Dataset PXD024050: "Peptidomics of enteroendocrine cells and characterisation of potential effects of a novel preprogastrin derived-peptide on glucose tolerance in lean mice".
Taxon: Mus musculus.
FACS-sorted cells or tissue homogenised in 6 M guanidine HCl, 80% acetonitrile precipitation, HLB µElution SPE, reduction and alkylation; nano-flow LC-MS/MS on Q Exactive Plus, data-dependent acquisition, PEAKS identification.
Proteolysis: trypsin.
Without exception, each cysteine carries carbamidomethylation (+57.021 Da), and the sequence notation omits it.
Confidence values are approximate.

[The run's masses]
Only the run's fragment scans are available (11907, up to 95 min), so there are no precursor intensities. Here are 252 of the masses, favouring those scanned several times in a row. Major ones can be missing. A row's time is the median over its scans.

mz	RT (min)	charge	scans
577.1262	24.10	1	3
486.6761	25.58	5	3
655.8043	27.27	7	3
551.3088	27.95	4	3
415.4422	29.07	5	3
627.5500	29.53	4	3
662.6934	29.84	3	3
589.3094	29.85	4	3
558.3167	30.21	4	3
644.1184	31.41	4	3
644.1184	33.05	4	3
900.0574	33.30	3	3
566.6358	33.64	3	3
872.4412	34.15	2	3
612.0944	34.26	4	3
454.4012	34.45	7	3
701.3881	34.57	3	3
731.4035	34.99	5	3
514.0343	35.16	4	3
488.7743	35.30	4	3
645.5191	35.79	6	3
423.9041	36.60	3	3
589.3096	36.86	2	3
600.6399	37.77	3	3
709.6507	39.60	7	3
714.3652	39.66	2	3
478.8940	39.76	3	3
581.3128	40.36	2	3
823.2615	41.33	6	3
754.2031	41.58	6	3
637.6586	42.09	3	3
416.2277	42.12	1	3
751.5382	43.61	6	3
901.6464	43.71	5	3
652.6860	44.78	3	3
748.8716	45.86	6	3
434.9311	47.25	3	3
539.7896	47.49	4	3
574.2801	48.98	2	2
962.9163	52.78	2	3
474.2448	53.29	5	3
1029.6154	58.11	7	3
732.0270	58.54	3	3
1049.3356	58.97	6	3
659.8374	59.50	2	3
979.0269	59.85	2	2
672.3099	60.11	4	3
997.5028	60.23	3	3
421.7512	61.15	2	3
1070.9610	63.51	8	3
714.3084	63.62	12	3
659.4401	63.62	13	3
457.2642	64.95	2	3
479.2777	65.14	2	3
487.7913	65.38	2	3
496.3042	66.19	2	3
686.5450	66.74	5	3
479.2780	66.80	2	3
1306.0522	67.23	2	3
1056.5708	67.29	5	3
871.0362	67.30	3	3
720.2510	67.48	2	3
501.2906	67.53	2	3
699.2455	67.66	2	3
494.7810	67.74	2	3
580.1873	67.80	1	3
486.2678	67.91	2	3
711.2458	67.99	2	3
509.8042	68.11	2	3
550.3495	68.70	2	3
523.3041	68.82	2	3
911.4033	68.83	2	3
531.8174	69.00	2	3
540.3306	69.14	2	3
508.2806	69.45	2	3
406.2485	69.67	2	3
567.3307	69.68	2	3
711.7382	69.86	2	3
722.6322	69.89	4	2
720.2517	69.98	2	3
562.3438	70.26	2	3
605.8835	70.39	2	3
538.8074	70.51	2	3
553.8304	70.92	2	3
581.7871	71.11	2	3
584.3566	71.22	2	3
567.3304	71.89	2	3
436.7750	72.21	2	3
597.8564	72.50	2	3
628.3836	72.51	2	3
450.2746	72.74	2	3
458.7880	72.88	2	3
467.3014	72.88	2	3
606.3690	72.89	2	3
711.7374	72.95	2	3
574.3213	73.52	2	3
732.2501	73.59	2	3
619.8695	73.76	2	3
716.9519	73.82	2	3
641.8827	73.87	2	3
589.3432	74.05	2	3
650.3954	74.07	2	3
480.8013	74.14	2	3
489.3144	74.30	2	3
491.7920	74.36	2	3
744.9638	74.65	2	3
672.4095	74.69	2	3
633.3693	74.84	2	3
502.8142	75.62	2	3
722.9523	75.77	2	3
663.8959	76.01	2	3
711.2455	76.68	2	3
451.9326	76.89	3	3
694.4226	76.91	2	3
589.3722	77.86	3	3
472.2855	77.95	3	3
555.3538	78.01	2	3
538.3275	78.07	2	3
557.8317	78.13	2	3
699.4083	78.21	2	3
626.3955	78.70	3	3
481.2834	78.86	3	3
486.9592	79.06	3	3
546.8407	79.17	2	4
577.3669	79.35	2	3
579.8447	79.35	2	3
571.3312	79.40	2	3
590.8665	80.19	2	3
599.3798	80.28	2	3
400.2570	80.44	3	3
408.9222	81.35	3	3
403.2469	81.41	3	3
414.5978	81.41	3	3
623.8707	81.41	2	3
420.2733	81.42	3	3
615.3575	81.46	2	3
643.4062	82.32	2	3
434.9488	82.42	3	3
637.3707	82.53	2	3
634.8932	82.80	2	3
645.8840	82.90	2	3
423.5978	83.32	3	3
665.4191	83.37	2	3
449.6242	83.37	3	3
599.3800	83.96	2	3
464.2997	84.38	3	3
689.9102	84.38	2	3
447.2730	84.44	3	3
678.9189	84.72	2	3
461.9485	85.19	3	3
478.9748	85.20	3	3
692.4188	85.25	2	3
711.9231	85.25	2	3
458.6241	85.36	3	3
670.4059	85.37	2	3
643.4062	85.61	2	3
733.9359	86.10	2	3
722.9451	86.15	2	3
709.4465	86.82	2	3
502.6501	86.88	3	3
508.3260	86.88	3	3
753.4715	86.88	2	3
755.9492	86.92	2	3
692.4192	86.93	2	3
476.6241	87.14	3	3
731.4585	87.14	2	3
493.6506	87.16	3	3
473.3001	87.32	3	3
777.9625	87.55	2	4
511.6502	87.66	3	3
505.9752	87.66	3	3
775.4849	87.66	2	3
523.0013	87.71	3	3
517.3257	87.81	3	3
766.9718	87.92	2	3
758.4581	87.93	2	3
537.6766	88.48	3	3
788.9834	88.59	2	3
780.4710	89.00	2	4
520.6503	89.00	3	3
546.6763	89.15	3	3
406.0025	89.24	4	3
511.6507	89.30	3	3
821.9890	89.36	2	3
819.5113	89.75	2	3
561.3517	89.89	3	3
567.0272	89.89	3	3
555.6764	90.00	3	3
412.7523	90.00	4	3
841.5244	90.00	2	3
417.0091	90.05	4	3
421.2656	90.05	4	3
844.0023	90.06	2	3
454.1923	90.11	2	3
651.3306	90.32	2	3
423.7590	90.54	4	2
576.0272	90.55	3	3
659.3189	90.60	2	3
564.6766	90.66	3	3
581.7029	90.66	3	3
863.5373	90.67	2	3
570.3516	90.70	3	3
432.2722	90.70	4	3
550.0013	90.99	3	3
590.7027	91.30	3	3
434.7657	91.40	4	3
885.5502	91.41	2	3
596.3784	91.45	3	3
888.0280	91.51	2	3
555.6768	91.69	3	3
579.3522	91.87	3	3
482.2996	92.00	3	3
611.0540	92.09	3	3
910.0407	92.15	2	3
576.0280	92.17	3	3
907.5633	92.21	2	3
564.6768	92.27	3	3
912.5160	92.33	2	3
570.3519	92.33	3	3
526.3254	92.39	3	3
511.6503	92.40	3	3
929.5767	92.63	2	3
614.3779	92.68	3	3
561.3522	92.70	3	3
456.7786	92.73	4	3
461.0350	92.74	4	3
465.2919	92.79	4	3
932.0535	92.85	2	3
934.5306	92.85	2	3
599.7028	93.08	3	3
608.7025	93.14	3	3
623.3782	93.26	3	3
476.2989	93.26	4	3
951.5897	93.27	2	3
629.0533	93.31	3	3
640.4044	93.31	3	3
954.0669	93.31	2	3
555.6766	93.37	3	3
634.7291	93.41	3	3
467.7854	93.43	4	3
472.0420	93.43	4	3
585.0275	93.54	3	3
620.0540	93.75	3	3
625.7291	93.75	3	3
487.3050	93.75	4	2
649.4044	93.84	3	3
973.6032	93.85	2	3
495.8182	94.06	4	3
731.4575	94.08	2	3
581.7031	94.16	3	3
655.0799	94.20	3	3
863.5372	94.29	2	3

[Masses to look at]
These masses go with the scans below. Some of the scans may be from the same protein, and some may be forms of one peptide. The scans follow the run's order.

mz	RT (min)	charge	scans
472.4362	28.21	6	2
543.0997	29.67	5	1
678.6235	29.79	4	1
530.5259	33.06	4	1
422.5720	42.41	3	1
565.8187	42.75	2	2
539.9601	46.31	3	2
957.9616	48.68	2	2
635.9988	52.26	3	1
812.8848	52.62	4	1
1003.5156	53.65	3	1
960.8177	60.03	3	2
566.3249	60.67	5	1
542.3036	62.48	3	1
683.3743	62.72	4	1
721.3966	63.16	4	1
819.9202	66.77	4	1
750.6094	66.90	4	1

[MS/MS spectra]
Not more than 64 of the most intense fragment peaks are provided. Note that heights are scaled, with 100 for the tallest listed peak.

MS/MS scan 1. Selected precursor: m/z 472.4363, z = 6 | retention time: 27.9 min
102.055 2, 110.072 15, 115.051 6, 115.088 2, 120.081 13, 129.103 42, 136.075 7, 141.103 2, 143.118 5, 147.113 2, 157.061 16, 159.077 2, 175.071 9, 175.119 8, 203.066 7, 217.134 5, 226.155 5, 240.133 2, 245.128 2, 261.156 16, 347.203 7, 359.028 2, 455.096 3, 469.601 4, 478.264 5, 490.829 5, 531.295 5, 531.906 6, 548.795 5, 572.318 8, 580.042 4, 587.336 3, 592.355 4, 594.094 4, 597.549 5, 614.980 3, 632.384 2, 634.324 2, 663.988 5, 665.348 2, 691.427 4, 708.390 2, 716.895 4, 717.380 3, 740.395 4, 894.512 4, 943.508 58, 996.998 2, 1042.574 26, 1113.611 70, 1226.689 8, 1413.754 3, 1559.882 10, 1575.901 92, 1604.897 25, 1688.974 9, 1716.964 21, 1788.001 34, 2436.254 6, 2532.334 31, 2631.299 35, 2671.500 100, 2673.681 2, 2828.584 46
Candidate sequences: {"SAHQVARYRPRAPIIAVTRNPQTAR": 0.90}
From: Pyruvate kinase PKM (Pkm, P52480)
Assigned peaks: 110.07 (immonium H); 136.08 (immonium Y); 159.08 (b2); 175.12 (y1); 347.20 (y3); 469.60 (precursor-NH3(6+)); 548.80 (y10-NH3(2+)); 572.32 (y5); 894.51 (b16(2+)); 943.51 (y8); 1042.57 (y9); 1113.61 (y10); 1226.69 (y11); 1688.97 (a15); 1716.96 (b15); 1788.00 (b16); 2671.50 (y23)

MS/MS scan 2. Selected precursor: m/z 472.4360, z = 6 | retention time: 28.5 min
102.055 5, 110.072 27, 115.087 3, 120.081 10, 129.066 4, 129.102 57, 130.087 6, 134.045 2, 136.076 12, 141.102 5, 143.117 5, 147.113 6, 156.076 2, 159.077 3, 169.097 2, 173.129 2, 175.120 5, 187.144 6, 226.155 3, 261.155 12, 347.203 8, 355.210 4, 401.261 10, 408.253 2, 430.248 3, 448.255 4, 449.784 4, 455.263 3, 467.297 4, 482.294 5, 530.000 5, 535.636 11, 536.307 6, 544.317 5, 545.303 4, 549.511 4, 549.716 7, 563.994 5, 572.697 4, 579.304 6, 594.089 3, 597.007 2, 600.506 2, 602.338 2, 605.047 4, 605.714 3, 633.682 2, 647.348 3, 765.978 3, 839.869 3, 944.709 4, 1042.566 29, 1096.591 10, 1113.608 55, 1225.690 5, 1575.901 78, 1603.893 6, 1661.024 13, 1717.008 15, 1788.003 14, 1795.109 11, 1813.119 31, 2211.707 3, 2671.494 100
The same precursor as scan 1. The peaks in common include that scan's b2, b16, y1, y3, y9, y10 and y23.
Candidate sequences: {"SAHQVARYRPRAPIIAVTRNPQTAR": 0.90}
From: Pyruvate kinase PKM (Pkm, P52480)
Assigned peaks: 110.07 (immonium H); 136.08 (immonium Y); 141.10 (int(AP-CO)); 159.08 (b2); 169.10 (int(AP)); 175.12 (y1); 347.20 (y3); 1042.57 (y9); 1096.59 (y10-NH3); 1113.61 (y10); 1575.90 (a14); 1603.89 (b14); 1717.01 (b15); 1788.00 (b16); 2671.49 (y23)

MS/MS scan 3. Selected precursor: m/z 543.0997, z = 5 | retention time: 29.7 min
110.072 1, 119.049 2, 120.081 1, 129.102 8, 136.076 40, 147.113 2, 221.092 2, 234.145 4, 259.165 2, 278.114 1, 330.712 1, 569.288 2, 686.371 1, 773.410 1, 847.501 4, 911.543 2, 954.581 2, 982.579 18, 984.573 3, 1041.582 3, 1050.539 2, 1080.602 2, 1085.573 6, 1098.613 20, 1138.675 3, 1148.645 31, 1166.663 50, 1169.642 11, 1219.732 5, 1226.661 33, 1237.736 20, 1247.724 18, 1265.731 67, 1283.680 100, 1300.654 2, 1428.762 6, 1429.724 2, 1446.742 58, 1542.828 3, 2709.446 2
Candidate sequences: {"KGTVQRLGAAPSVYGGAGGHGTRISVSK": 0.90}
From: Keratin, type I cytoskeletal 20 (Krt20, Q9D312) (or a close relative)
Assigned peaks: 110.07 (immonium H); 129.10 (y1-H2O); 136.08 (immonium Y); 147.11 (y1); 221.09 (int(YG)); 234.15 (y2); 278.11 (int(YGG)); 773.41 (y16(2+)); 847.50 (y8); 911.54 (b9); 954.58 (a10); 982.58 (b10); 1041.58 (y10); 1138.68 (a12); 1148.65 (b12-H2O); 1166.66 (b12); 1169.64 (y12); 1226.66 (y13); 1237.74 (a13); 1247.72 (b13-H2O); 1265.73 (b13); 1283.68 (y14); 1429.72 (y15-NH3); 1446.74 (y15); 1542.83 (b16)

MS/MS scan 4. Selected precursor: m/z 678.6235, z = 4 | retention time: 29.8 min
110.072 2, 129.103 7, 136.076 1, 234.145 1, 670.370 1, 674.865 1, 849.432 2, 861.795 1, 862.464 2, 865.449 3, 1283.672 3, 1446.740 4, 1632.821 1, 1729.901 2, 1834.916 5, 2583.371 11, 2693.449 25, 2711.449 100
Same neutral mass as scan 3, at another charge and at about the same time. The peaks in common include that scan's y2, y14 and y15.
Candidate sequences: {"KGTVQRLGAAPSVYGGAGGHGTRISVSK": 0.60}
From: Keratin, type I cytoskeletal 20 (Krt20, Q9D312) (or a close relative), if the peptide is right
Assigned peaks: 110.07 (immonium H); 129.10 (y1-H2O); 136.08 (immonium Y); 234.15 (y2); 861.80 (y27(3+)); 865.45 (y18(2+)); 1283.67 (y14); 1446.74 (y15); 1632.82 (y17); 1729.90 (y18); 2583.37 (y27); 2711.45 (precursor)

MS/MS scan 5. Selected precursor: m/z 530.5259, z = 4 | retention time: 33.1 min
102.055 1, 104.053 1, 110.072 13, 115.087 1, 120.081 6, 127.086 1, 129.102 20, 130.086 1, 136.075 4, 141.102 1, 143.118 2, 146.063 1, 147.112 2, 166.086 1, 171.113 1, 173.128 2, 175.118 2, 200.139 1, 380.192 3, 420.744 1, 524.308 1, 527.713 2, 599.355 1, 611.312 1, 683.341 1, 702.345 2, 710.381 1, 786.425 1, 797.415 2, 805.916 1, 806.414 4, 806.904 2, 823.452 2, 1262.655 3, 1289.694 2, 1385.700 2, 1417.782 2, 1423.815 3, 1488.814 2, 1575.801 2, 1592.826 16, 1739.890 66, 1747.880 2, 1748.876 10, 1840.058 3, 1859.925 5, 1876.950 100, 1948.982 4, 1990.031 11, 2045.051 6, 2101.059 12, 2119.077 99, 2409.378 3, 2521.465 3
Candidate sequences: {"[Acetyl]-SIHFSSRSTAYPGRGAQVR": 0.90}
From: Keratin, type II cytoskeletal 7 (Krt7, Q9DCV7) (or a close relative)
Assigned peaks: 102.06 (a1); 110.07 (immonium H); 120.08 (immonium F); 136.08 (immonium Y); 175.12 (y1); 380.19 (b3); 420.74 (y8(2+)); 823.45 (y8-NH3); 1262.66 (y12); 1575.80 (y15-NH3); 1592.83 (y15); 1739.89 (y16); 1859.93 (y17-NH3); 1876.95 (y17); 1990.03 (y18); 2119.08 (precursor)

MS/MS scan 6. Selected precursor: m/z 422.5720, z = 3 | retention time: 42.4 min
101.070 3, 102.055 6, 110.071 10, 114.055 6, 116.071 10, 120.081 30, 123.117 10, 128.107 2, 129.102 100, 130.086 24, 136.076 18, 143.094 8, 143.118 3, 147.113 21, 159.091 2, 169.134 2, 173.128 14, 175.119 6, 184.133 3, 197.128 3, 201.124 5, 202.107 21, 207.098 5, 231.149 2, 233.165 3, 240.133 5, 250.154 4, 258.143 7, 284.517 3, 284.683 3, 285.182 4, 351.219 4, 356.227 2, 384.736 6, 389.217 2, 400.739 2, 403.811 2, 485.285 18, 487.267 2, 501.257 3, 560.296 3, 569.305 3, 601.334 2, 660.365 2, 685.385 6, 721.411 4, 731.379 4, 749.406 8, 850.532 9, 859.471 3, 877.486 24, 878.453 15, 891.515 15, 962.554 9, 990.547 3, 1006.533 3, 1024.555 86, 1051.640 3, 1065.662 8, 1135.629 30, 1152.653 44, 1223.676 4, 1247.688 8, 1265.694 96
Candidate sequences: {"[Acetyl]-AKFIRNFAEK": 0.95}
From: ATP synthase F(0) complex subunit g, mitochondrial (Atp5mg, Q9CPQ8)
Assigned peaks: 102.06 (immonium E); 114.06 (b1); 120.08 (immonium F); 129.10 (y1-H2O); 130.09 (y1-NH3); 147.11 (y1); 258.14 (y2-H2O); 389.22 (b3); 487.27 (b8-NH3(2+)); 560.30 (b9(2+)); 859.47 (y7-H2O); 877.49 (y7); 962.55 (a8); 990.55 (b8); 1006.53 (y8-H2O); 1024.56 (y8); 1135.63 (y9-NH3); 1152.65 (y9); 1265.69 (precursor)

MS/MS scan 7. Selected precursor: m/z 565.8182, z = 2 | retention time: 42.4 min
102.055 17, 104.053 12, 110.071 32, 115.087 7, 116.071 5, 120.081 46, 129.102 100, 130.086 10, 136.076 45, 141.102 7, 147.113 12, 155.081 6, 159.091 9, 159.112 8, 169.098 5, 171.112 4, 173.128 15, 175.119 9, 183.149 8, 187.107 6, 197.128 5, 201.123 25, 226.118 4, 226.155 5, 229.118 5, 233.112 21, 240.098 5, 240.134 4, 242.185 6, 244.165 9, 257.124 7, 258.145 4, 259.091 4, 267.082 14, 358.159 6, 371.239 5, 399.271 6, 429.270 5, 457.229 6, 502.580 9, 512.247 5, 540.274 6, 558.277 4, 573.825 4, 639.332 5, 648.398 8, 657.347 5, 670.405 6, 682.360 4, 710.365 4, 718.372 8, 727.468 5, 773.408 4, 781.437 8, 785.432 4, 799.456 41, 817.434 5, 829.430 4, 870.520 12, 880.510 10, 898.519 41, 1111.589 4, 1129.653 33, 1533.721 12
Candidate sequences: {"IKTVVEEVVD": 0.65}
From: Keratin, type I cytoskeletal 20 (Krt20, Q9D312) (or a close relative), if the peptide is right
Assigned peaks: 102.06 (immonium E); 233.11 (y2); 242.19 (b2); 670.41 (b6); 781.44 (b7-H2O); 799.46 (b7); 870.52 (a8); 880.51 (b8-H2O); 898.52 (b8)

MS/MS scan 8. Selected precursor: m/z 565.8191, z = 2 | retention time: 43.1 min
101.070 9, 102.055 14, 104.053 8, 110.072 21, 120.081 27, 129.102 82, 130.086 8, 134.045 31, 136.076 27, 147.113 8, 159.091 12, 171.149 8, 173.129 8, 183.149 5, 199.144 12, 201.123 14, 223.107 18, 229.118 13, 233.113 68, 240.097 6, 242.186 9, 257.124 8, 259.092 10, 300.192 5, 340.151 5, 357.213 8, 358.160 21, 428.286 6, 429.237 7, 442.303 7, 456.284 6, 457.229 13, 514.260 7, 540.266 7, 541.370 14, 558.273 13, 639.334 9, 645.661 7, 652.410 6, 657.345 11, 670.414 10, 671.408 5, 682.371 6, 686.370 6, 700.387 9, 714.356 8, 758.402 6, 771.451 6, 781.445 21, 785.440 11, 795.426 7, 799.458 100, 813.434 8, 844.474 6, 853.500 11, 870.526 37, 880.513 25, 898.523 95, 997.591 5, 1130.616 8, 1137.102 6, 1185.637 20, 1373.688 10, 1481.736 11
Candidate sequences: {"IKTVVEEVVD": 0.98}
From: Keratin, type I cytoskeletal 20 (Krt20, Q9D312) (or a close relative)
Assigned peaks: 102.06 (immonium E); 134.05 (y1); 233.11 (y2); 242.19 (b2); 300.19 (int(TVV)); 340.15 (int(VEE-H2O)); 358.16 (int(VEE)); 428.29 (int(KTVV)); 429.24 (int(TVVE)); 442.30 (b4); 457.23 (int(VVEE)); 541.37 (b5); 670.41 (b6); 781.45 (b7-H2O); 799.46 (b7); 870.53 (a8); 880.51 (b8-H2O); 898.52 (b8); 997.59 (b9)

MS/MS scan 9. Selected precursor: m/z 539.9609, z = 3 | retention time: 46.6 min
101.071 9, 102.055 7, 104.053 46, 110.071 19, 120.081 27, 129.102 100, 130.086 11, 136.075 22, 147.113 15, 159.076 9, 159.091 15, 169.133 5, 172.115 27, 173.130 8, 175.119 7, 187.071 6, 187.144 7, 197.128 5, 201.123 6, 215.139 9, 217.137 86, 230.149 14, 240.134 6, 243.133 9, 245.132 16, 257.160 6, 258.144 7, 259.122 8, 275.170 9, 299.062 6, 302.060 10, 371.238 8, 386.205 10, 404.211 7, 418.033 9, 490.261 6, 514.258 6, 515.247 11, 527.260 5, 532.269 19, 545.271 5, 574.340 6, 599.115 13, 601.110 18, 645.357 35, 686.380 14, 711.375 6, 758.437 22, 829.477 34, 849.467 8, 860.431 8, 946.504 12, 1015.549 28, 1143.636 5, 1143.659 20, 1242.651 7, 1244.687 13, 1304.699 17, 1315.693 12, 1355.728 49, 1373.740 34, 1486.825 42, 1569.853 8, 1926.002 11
Candidate sequences: {"MLETKWALLQEQK": 0.99}
From: Keratin, type II cytoskeletal 7 (Krt7, Q9DCV7) (or a close relative)
Assigned peaks: 101.07 (immonium Q); 102.06 (immonium E); 104.05 (immonium M); 129.10 (y1-H2O); 130.09 (y1-NH3); 147.11 (y1); 159.09 (immonium W); 215.14 (int(LE-CO)); 217.14 (a2); 230.15 (int(TK)); 243.13 (int(LE)); 245.13 (b2); 257.16 (y2-H2O); 258.14 (y2-NH3); 275.17 (y2); 386.21 (y3-H2O); 404.21 (y3); 514.26 (y4-H2O); 515.25 (y4-NH3); 532.27 (y4); 545.27 (int(ETKW)); 645.36 (y5); 758.44 (y6); 829.48 (y7); 860.43 (b7); 1015.55 (y8); 1143.66 (y9); 1244.69 (y10); 1355.73 (y11-H2O); 1373.74 (y11); 1486.83 (y12)

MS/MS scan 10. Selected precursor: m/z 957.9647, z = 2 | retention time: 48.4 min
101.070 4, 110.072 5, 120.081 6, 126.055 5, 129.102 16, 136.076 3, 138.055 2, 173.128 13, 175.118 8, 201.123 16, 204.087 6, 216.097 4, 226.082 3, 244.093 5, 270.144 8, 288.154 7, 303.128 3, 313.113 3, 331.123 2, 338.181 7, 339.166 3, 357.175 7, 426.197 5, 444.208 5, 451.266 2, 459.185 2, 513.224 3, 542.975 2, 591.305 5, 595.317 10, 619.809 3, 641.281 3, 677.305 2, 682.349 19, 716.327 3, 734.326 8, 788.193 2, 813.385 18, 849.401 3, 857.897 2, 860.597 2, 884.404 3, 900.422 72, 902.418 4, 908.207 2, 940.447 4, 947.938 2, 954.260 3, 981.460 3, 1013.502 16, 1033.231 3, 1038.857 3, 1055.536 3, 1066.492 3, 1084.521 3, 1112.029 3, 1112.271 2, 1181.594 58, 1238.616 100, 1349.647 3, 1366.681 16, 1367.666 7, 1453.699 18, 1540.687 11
Candidate sequences: {"SLSSSSQGPALSMSGSLYR": 0.99}
From: Keratin, type I cytoskeletal 20 (Krt20, Q9D312) (or a close relative)
Assigned peaks: 101.07 (immonium Q); 136.08 (immonium Y); 173.13 (a2); 175.12 (y1); 201.12 (b2); 216.10 (int(SQ)); 270.14 (b3-H2O); 288.15 (b3); 303.13 (int(SSQ)); 338.18 (y2); 357.18 (b4-H2O); 444.21 (b5-H2O); 451.27 (y3); 591.31 (y11(2+)); 595.32 (y5); 619.81 (y12(2+)); 677.31 (b7); 682.35 (y6); 716.33 (b8-H2O); 734.33 (b8); 813.39 (y7); 849.40 (y17-NH3(2+)); 857.90 (y17(2+)); 884.40 (b10-H2O); 900.42 (y8); 902.42 (b10); 1013.50 (y9); 1084.52 (b12-H2O); 1181.59 (y11); 1238.62 (y12); 1349.65 (y13-NH3); 1366.68 (y13); 1453.70 (y14)

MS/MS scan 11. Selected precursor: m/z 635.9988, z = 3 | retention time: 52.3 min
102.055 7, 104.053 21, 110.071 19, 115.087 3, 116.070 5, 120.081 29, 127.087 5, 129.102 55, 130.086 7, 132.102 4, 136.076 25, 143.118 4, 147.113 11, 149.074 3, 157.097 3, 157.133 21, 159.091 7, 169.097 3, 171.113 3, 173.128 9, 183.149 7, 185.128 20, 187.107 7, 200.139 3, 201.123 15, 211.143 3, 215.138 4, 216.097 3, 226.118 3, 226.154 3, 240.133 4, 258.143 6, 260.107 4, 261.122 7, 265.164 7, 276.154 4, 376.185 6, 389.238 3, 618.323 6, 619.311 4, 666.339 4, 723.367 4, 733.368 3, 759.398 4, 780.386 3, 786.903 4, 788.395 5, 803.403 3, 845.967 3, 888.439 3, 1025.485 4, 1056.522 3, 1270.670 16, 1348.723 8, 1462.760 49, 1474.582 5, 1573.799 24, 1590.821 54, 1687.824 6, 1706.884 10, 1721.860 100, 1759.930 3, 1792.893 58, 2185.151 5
Candidate sequences: {"LAMQNLNDRLANYLEK": 0.99}
From: Keratin, type I cytoskeletal 20 (Krt20, Q9D312) (or a close relative)
Assigned peaks: 102.06 (immonium E); 104.05 (immonium M); 129.10 (y1-H2O); 130.09 (y1-NH3); 136.08 (immonium Y); 147.11 (y1); 157.13 (a2); 185.13 (b2); 258.14 (y2-H2O); 260.11 (int(MQ)); 276.15 (y2); 389.24 (y3); 618.32 (y10(2+)); 666.34 (y5); 723.37 (y12-NH3(2+)); 786.90 (y13-H2O(2+)); 888.44 (y15-NH3(2+)); 1056.52 (b9); 1348.72 (y11); 1462.76 (y12); 1573.80 (y13-NH3); 1590.82 (y13); 1721.86 (y14); 1792.89 (y15)

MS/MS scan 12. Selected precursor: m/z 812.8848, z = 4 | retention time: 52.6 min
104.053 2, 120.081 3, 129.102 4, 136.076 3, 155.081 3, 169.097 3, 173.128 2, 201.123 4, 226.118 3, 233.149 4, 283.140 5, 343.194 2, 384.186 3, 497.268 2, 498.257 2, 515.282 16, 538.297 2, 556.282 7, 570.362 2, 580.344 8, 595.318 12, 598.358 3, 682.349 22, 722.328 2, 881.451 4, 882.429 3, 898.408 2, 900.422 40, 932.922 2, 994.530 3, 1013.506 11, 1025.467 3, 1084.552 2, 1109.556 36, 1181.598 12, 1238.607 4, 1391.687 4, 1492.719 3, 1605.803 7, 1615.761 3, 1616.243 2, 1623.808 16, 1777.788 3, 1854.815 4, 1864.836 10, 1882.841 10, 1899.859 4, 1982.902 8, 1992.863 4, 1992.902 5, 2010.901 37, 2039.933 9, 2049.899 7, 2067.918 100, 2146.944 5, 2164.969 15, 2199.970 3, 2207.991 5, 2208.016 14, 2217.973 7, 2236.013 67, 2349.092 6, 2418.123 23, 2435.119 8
Against scan 10, the neutral mass is about 1333.60 Da heavier. The peaks in common include scan 10's y5, y6, y8, y9, y11 and y12. Shifted by that mass: scan 10's b7 to 2010.90 (b17 here), b8 to 2067.92 (b18 here), b10 to 2236.01 (b20 here).
Candidate sequences: {"[Acetyl]-MDFSRQSFHRSLSSSSQGPALSMSGSLYR": 0.90}
From: Keratin, type I cytoskeletal 20 (Krt20, Q9D312) (or a close relative)
Assigned peaks: 104.05 (immonium M); 120.08 (immonium F); 136.08 (immonium Y); 155.08 (int(GP)); 169.10 (int(PA)); 173.13 (int(SL-CO)); 201.12 (int(SL)); 226.12 (int(GPA)); 283.14 (int(QGP)); 538.30 (y4); 595.32 (y5); 682.35 (y6); 722.33 (b19(3+)); 898.41 (b15(2+)); 900.42 (y8); 932.92 (b16-H2O(2+)); 1013.51 (y9); 1025.47 (b28(3+)); 1181.60 (y11); 1238.61 (y12); 1777.79 (b15-H2O); 1864.84 (b16-H2O); 1882.84 (b16); 1982.90 (a17); 1992.90 (b17-H2O); 2010.90 (b17); 2039.93 (a18); 2049.90 (b18-H2O); 2067.92 (b18); 2164.97 (b19); 2208.02 (a20); 2236.01 (b20); 2349.09 (b21); 2418.12 (b22-H2O)

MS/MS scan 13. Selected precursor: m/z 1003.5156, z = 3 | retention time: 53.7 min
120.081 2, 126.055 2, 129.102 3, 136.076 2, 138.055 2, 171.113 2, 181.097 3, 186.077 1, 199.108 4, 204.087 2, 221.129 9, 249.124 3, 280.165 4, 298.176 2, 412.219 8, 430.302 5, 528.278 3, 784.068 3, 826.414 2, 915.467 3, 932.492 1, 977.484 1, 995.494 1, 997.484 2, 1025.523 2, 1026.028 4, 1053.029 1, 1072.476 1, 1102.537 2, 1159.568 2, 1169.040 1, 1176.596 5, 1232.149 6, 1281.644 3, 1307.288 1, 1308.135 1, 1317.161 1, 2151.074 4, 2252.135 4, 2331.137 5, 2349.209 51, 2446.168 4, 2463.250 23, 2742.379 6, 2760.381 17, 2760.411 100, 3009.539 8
Candidate sequences: {"TFPTVNPTTGEVIGHVAEGDRADVDLAVK": 0.90}
From: Aldehyde dehydrogenase X, mitochondrial (Aldh1b1, Q9CZS1)
Assigned peaks: 120.08 (immonium F); 129.10 (y1-H2O); 171.11 (int(IG)); 181.10 (int(PT-H2O)); 199.11 (int(PT)); 221.13 (a2); 249.12 (b2); 280.17 (int(PTV-H2O)); 298.18 (int(PTV)); 412.22 (int(PTVN)); 430.30 (y4); 528.28 (b5-H2O); 826.41 (y16(2+)); 932.49 (y18(2+)); 1025.52 (y20(2+)); 1026.03 (y20(2+) M+1); 1232.15 (y24(2+)); 1281.64 (y25(2+)); 2151.07 (y21); 2252.14 (y22); 2349.21 (y23); 2446.17 (b24-H2O); 2463.25 (y24); 2742.38 (y27-H2O); 2760.41 (y27)

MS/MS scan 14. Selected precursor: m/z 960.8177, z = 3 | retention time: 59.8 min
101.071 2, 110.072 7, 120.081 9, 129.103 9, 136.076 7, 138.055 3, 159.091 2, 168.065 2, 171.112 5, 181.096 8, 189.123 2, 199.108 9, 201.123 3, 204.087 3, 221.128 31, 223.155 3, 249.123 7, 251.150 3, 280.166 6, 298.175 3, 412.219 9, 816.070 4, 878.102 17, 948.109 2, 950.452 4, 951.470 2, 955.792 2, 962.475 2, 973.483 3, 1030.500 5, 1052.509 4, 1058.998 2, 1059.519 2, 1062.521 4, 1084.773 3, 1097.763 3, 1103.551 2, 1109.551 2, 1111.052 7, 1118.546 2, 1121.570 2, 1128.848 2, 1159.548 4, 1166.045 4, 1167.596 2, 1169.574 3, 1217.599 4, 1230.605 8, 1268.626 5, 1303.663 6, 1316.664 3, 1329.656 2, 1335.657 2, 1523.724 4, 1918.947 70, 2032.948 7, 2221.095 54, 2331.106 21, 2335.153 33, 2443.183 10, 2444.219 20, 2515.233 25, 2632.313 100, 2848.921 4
Against scan 13, the neutral mass is about 128.09 Da lighter. The peaks in common include scan 13's b2. Shifted by that mass, divided by the ion's charge: scan 13's y23 to 2221.10 (y22 here), y24 to 2335.15 (y23 here), y25(2+) to 1217.60 (y24(2+) here), y27 to 2632.31 (y26 here).
Candidate sequences: {"TFPTVNPTTGEVIGHVAEGDRADVDLAV": 0.90}
From: Aldehyde dehydrogenase X, mitochondrial (Aldh1b1, Q9CZS1)
Assigned peaks: 110.07 (immonium H); 120.08 (immonium F); 171.11 (y2-H2O); 181.10 (int(PT-H2O)); 189.12 (y2); 199.11 (int(PT)); 201.12 (int(TV)); 221.13 (a2); 249.12 (b2); 280.17 (int(PTV-H2O)); 298.18 (int(PTV)); 412.22 (int(PTVN)); 878.10 (y26(3+)); 973.48 (y9); 1030.50 (y10); 1062.52 (y21(2+)); 1111.05 (y22(2+)); 1159.55 (y11); 1217.60 (y24(2+)); 1230.61 (y12); 1316.66 (y26(2+)); 1329.66 (y13); 1523.72 (y15); 2221.10 (y22); 2335.15 (y23); 2632.31 (y26)

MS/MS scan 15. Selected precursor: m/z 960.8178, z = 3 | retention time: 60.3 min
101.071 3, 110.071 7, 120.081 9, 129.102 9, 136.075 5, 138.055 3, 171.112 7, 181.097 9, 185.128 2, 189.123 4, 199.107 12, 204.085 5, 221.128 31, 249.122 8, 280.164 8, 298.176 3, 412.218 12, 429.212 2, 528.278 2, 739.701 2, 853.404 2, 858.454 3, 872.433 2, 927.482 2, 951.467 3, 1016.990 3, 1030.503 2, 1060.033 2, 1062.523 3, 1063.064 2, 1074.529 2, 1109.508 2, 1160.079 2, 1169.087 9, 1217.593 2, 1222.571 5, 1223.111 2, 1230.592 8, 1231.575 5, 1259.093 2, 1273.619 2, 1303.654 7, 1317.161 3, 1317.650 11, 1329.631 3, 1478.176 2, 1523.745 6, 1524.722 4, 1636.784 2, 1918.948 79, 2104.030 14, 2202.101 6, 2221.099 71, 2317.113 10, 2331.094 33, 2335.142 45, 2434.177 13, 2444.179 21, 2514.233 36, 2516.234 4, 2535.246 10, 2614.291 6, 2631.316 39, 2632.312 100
Same precursor as scan 14. Recurring here: that scan's y10, y12, y15, y21(2+), y22, y23, y24(2+) and y26.
Candidate sequences: {"TFPTVNPTTGEVIGHVAEGDRADVDLAV": 0.90}
From: Aldehyde dehydrogenase X, mitochondrial (Aldh1b1, Q9CZS1)
Assigned peaks: 110.07 (immonium H); 120.08 (immonium F); 171.11 (y2-H2O); 181.10 (int(PT-H2O)); 185.13 (int(LA)); 189.12 (y2); 199.11 (int(PT)); 221.13 (a2); 249.12 (b2); 280.16 (int(PTV-H2O)); 298.18 (int(PTV)); 412.22 (int(PTVN)); 429.21 (b4-H2O); 528.28 (b5-H2O); 858.45 (y8); 1030.50 (y10); 1062.52 (y21(2+)); 1217.59 (y24(2+)); 1230.59 (y12); 1523.75 (y15); 2221.10 (y22); 2317.11 (y23-H2O); 2335.14 (y23); 2434.18 (y24); 2535.25 (y25); 2614.29 (y26-H2O); 2632.31 (y26)

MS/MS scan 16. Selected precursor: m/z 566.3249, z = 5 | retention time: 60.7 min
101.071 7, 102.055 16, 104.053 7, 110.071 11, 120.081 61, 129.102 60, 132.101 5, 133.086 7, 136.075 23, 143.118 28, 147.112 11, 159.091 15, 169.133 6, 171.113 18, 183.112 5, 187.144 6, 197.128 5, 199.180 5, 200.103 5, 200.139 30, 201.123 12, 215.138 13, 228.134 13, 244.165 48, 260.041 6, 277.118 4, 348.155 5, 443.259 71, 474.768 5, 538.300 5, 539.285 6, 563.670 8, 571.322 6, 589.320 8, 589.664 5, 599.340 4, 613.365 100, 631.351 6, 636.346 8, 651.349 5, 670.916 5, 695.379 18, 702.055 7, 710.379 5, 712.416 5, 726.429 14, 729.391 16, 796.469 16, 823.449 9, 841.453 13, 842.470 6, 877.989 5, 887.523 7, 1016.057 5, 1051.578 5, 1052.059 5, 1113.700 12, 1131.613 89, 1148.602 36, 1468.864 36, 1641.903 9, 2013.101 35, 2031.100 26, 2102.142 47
Candidate sequences: {"EIKEVIELPVKHPELFEALGIAQPK": 0.90}
From: 26S proteasome regulatory subunit 8 (Psmc5, P62196)
Assigned peaks: 101.07 (immonium Q); 102.06 (a1); 110.07 (immonium H); 120.08 (immonium F); 129.10 (y1-H2O); 143.12 (int(LG-CO)); 147.11 (y1); 169.13 (int(PV-CO)); 171.11 (int(LG)); 197.13 (int(PV)); 200.10 (int(AQ)); 215.14 (a2); 244.17 (y2); 277.12 (int(FE)); 348.16 (int(FEA)); 443.26 (y4); 599.34 (b5); 613.37 (y6); 712.42 (b6); 823.45 (b7-H2O); 841.45 (b7); 1016.06 (b17(2+)); 1051.58 (b18(2+)); 1641.90 (b14); 2013.10 (b17-H2O); 2031.10 (b17); 2102.14 (b18)

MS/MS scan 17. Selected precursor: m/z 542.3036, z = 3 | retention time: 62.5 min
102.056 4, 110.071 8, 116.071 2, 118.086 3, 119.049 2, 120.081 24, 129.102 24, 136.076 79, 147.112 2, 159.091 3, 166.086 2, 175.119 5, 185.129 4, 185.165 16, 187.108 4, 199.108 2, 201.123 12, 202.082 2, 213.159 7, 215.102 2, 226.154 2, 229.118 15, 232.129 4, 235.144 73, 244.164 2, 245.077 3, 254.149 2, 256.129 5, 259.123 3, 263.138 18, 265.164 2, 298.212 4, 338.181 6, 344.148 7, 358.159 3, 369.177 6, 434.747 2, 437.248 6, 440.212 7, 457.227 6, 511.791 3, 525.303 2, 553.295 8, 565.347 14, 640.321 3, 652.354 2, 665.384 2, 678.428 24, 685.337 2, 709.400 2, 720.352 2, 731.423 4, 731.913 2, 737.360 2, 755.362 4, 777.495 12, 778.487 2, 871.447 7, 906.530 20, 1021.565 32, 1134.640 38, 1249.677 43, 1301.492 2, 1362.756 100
Candidate sequences: {"YVLDLDEVIKVYR": 0.99}
From: Aldehyde dehydrogenase X, mitochondrial (Aldh1b1, Q9CZS1)
Assigned peaks: 102.06 (immonium E); 136.08 (immonium Y); 175.12 (y1); 185.17 (int(VL-CO)); 201.12 (int(LD-CO)); 213.16 (int(VL)); 229.12 (int(LD)); 235.14 (a2); 245.08 (int(DE)); 263.14 (b2); 338.18 (y2); 358.16 (int(LDE)); 437.25 (y3); 457.23 (int(LDLD)); 565.35 (y4); 678.43 (y5); 731.42 (y12(2+)); 777.50 (y6); 906.53 (y7); 1021.57 (y8); 1134.64 (y9); 1249.68 (y10); 1362.76 (y11)

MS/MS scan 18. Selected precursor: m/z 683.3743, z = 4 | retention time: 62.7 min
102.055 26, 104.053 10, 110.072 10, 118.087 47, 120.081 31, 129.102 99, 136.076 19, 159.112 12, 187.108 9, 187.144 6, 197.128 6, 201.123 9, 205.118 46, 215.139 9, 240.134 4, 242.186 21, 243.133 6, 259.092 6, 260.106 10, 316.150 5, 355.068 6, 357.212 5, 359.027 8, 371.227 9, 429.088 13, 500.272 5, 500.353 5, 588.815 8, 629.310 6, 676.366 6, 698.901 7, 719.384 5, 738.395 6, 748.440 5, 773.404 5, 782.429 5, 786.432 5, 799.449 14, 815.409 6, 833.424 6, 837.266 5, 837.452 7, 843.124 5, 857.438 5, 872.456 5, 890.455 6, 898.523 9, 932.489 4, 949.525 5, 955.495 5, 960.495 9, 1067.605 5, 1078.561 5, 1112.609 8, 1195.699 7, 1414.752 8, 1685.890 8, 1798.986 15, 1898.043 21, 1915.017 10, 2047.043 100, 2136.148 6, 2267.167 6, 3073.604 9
Compared with scan 8, this peptide measures about 1599.84 Da heavier. Recurring here: scan 8's b2, b7 and b8.
Candidate sequences: {"IKTVVEEVVDGKVVSSEVKEIEESV": 0.90}
From: Keratin, type I cytoskeletal 20 (Krt20, Q9D312) (or a close relative)
Assigned peaks: 102.06 (immonium E); 118.09 (y1); 187.11 (y2-H2O); 205.12 (y2); 242.19 (b2); 316.15 (y3-H2O); 357.21 (int(EVK)); 371.23 (int(KEI)); 500.27 (int(KEIE)); 698.90 (b13(2+)); 748.44 (b14(2+)); 782.43 (b7-NH3); 799.45 (b7); 815.41 (y7-H2O); 833.42 (y7); 898.52 (b8); 932.49 (y8); 949.53 (b18(2+)); 1112.61 (b10); 1798.99 (b17); 1898.04 (b18)

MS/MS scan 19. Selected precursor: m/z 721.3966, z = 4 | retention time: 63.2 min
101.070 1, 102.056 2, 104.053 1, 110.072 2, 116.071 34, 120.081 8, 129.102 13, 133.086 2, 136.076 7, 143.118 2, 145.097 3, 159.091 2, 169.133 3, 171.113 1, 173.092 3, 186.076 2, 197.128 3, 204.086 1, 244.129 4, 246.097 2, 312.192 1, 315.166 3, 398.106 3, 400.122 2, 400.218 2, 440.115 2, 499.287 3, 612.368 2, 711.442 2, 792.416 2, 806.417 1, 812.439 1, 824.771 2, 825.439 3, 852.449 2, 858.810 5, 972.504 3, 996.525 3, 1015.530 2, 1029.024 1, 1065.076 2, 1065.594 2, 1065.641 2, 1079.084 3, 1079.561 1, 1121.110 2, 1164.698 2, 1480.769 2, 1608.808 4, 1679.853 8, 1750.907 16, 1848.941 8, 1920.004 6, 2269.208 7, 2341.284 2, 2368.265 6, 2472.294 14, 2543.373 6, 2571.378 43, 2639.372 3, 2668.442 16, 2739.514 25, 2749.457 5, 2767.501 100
Candidate sequences: {"KGDVVIVLTGWRPGSGFTNTMRVVPVP": 0.90}
From: Pyruvate kinase PKM (Pkm, P52480)
Assigned peaks: 104.05 (immonium M); 116.07 (y1); 120.08 (immonium F); 159.09 (immonium W); 197.13 (y2-H2O); 312.19 (y3); 400.22 (b4); 499.29 (b5); 612.37 (b6); 711.44 (b7); 824.77 (b23(3+)); 2472.29 (b23); 2543.37 (a24); 2571.38 (b24); 2668.44 (b25); 2739.51 (a26); 2749.46 (b26-H2O); 2767.50 (b26)

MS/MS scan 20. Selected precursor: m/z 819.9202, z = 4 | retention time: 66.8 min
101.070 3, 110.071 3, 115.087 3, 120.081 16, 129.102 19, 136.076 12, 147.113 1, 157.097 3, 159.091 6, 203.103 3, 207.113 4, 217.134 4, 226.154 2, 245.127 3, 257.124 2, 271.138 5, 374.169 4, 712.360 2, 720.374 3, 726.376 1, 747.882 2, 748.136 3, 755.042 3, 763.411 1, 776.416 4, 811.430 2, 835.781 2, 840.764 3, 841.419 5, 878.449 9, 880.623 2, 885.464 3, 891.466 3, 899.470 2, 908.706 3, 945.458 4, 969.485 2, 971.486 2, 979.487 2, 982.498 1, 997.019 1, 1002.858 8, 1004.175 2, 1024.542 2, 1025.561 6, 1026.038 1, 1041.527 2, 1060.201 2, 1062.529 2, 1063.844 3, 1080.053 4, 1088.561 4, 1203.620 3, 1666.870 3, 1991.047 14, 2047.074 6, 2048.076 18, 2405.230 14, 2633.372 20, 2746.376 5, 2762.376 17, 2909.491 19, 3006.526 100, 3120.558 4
Candidate sequences: {"VGNPFELDTQQGPQVDKEQFERILGYIR": 0.90}
From: Aldehyde dehydrogenase X, mitochondrial (Aldh1b1, Q9CZS1)
Assigned peaks: 101.07 (immonium Q); 120.08 (immonium F); 129.10 (a2); 136.08 (immonium Y); 157.10 (b2); 217.13 (int(PF-CO)); 245.13 (int(PF)); 257.12 (int(QQ)); 271.14 (b3); 374.17 (int(PFE)); 776.42 (y12(2+)); 840.76 (y21(3+)); 878.45 (y22(3+)); 1002.86 (y25(3+)); 1024.54 (y17(2+)); 1080.05 (y18-NH3(2+)); 1088.56 (y18(2+)); 1666.87 (y13); 1991.05 (y16); 2048.08 (y17); 2405.23 (y20); 2633.37 (y22); 2762.38 (y23); 2909.49 (y24); 3006.53 (y25); 3120.56 (y26)

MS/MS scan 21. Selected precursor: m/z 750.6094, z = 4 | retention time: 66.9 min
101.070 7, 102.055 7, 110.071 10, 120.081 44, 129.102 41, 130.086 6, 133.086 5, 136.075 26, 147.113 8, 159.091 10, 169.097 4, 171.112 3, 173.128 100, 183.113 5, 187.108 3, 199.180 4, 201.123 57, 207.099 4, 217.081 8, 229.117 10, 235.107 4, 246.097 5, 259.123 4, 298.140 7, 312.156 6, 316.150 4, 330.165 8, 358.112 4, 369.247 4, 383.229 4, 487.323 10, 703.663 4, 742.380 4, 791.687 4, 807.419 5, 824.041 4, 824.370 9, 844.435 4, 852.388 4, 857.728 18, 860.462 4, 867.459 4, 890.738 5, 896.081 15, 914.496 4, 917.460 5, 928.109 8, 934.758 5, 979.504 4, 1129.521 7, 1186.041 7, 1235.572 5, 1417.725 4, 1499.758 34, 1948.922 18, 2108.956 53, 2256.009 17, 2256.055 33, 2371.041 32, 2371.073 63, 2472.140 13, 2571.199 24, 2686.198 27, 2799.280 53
Candidate sequences: {"SLLDTVDFCDTWERLEECKDAGLVK": 0.99}
From: Aldo-keto reductase family 1 member C13 (Akr1c13, Q8VC28)
Assigned peaks: 102.06 (immonium E); 120.08 (immonium F); 129.10 (y1-H2O); 130.09 (y1-NH3); 147.11 (y1); 159.09 (immonium W); 171.11 (int(GL)); 173.13 (a2); 183.11 (b2-H2O); 201.12 (b2); 217.08 (int(DT)); 229.12 (int(LD)); 298.14 (int(DTV-H2O)); 312.16 (int(LDT-H2O)); 316.15 (int(DTV)); 330.17 (int(LDT)); 487.32 (y5); 703.66 (y17(3+)); 824.04 (y20(3+)); 824.37 (y20(3+) M+1); 857.73 (y21(3+)); 896.08 (y22(3+)); 917.46 (y15(2+)); 1186.04 (y19(2+)); 1235.57 (y20(2+)); 1417.73 (y12); 1948.92 (y16); 2108.96 (y17); 2256.06 (y18); 2371.07 (y19); 2571.20 (y21); 2686.20 (y22); 2799.28 (y23)

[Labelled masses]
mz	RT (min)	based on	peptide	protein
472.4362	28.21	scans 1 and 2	SAHQVARYRPRAPIIAVTRNPQTAR	Pkm
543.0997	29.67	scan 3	KGTVQRLGAAPSVYGGAGGHGTRISVSK	Krt20 (or a close relative)
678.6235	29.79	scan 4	KGTVQRLGAAPSVYGGAGGHGTRISVSK (uncertain)	Krt20 (or a close relative), if the peptide is right
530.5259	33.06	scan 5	[Acetyl]-SIHFSSRSTAYPGRGAQVR	Krt7 (or a close relative)
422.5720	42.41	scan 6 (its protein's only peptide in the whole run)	[Acetyl]-AKFIRNFAEK	Atp5mg (rests on one peptide)
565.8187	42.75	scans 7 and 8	IKTVVEEVVD	Krt20 (or a close relative)
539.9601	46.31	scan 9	MLETKWALLQEQK	Krt7 (or a close relative)
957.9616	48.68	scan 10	SLSSSSQGPALSMSGSLYR	Krt20 (or a close relative)
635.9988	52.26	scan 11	LAMQNLNDRLANYLEK	Krt20 (or a close relative)
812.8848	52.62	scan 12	[Acetyl]-MDFSRQSFHRSLSSSSQGPALSMSGSLYR	Krt20 (or a close relative)
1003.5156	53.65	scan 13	TFPTVNPTTGEVIGHVAEGDRADVDLAVK	Aldh1b1
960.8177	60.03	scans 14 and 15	TFPTVNPTTGEVIGHVAEGDRADVDLAV	Aldh1b1
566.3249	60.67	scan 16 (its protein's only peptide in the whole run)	EIKEVIELPVKHPELFEALGIAQPK	Psmc5 (rests on one peptide)
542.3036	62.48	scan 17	YVLDLDEVIKVYR	Aldh1b1
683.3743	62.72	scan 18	IKTVVEEVVDGKVVSSEVKEIEESV	Krt20 (or a close relative)
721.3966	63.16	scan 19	KGDVVIVLTGWRPGSGFTNTMRVVPVP	Pkm
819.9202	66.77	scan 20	VGNPFELDTQQGPQVDKEQFERILGYIR	Aldh1b1
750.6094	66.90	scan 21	SLLDTVDFCDTWERLEECKDAGLVK	Akr1c13

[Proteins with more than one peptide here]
- Scans 1, 2 and 19: 2 peptides of Pyruvate kinase PKM (Pkm, P52480). These scans cover residues 437-461 and 505-531 of its 531 residues.
- Scans 3, 8, 10, 11, 12 and 18: 6 peptides of Keratin, type I cytoskeletal 20 (Krt20, Q9D312). These scans cover residues 1-57, 79-94 and 407-431 of its 431 residues. Scans 4 and 7 may belong here too.
- Scans 5 and 9: 2 peptides of Keratin, type II cytoskeletal 7 (Krt7, Q9DCV7). These scans cover residues 2-20 and 112-124 of its 457 residues.
- Scans 13, 14, 15, 17 and 20: 4 peptides of Aldehyde dehydrogenase X, mitochondrial (Aldh1b1, Q9CZS1). These scans cover residues 55-83, 137-149 and 350-377 of its 519 residues.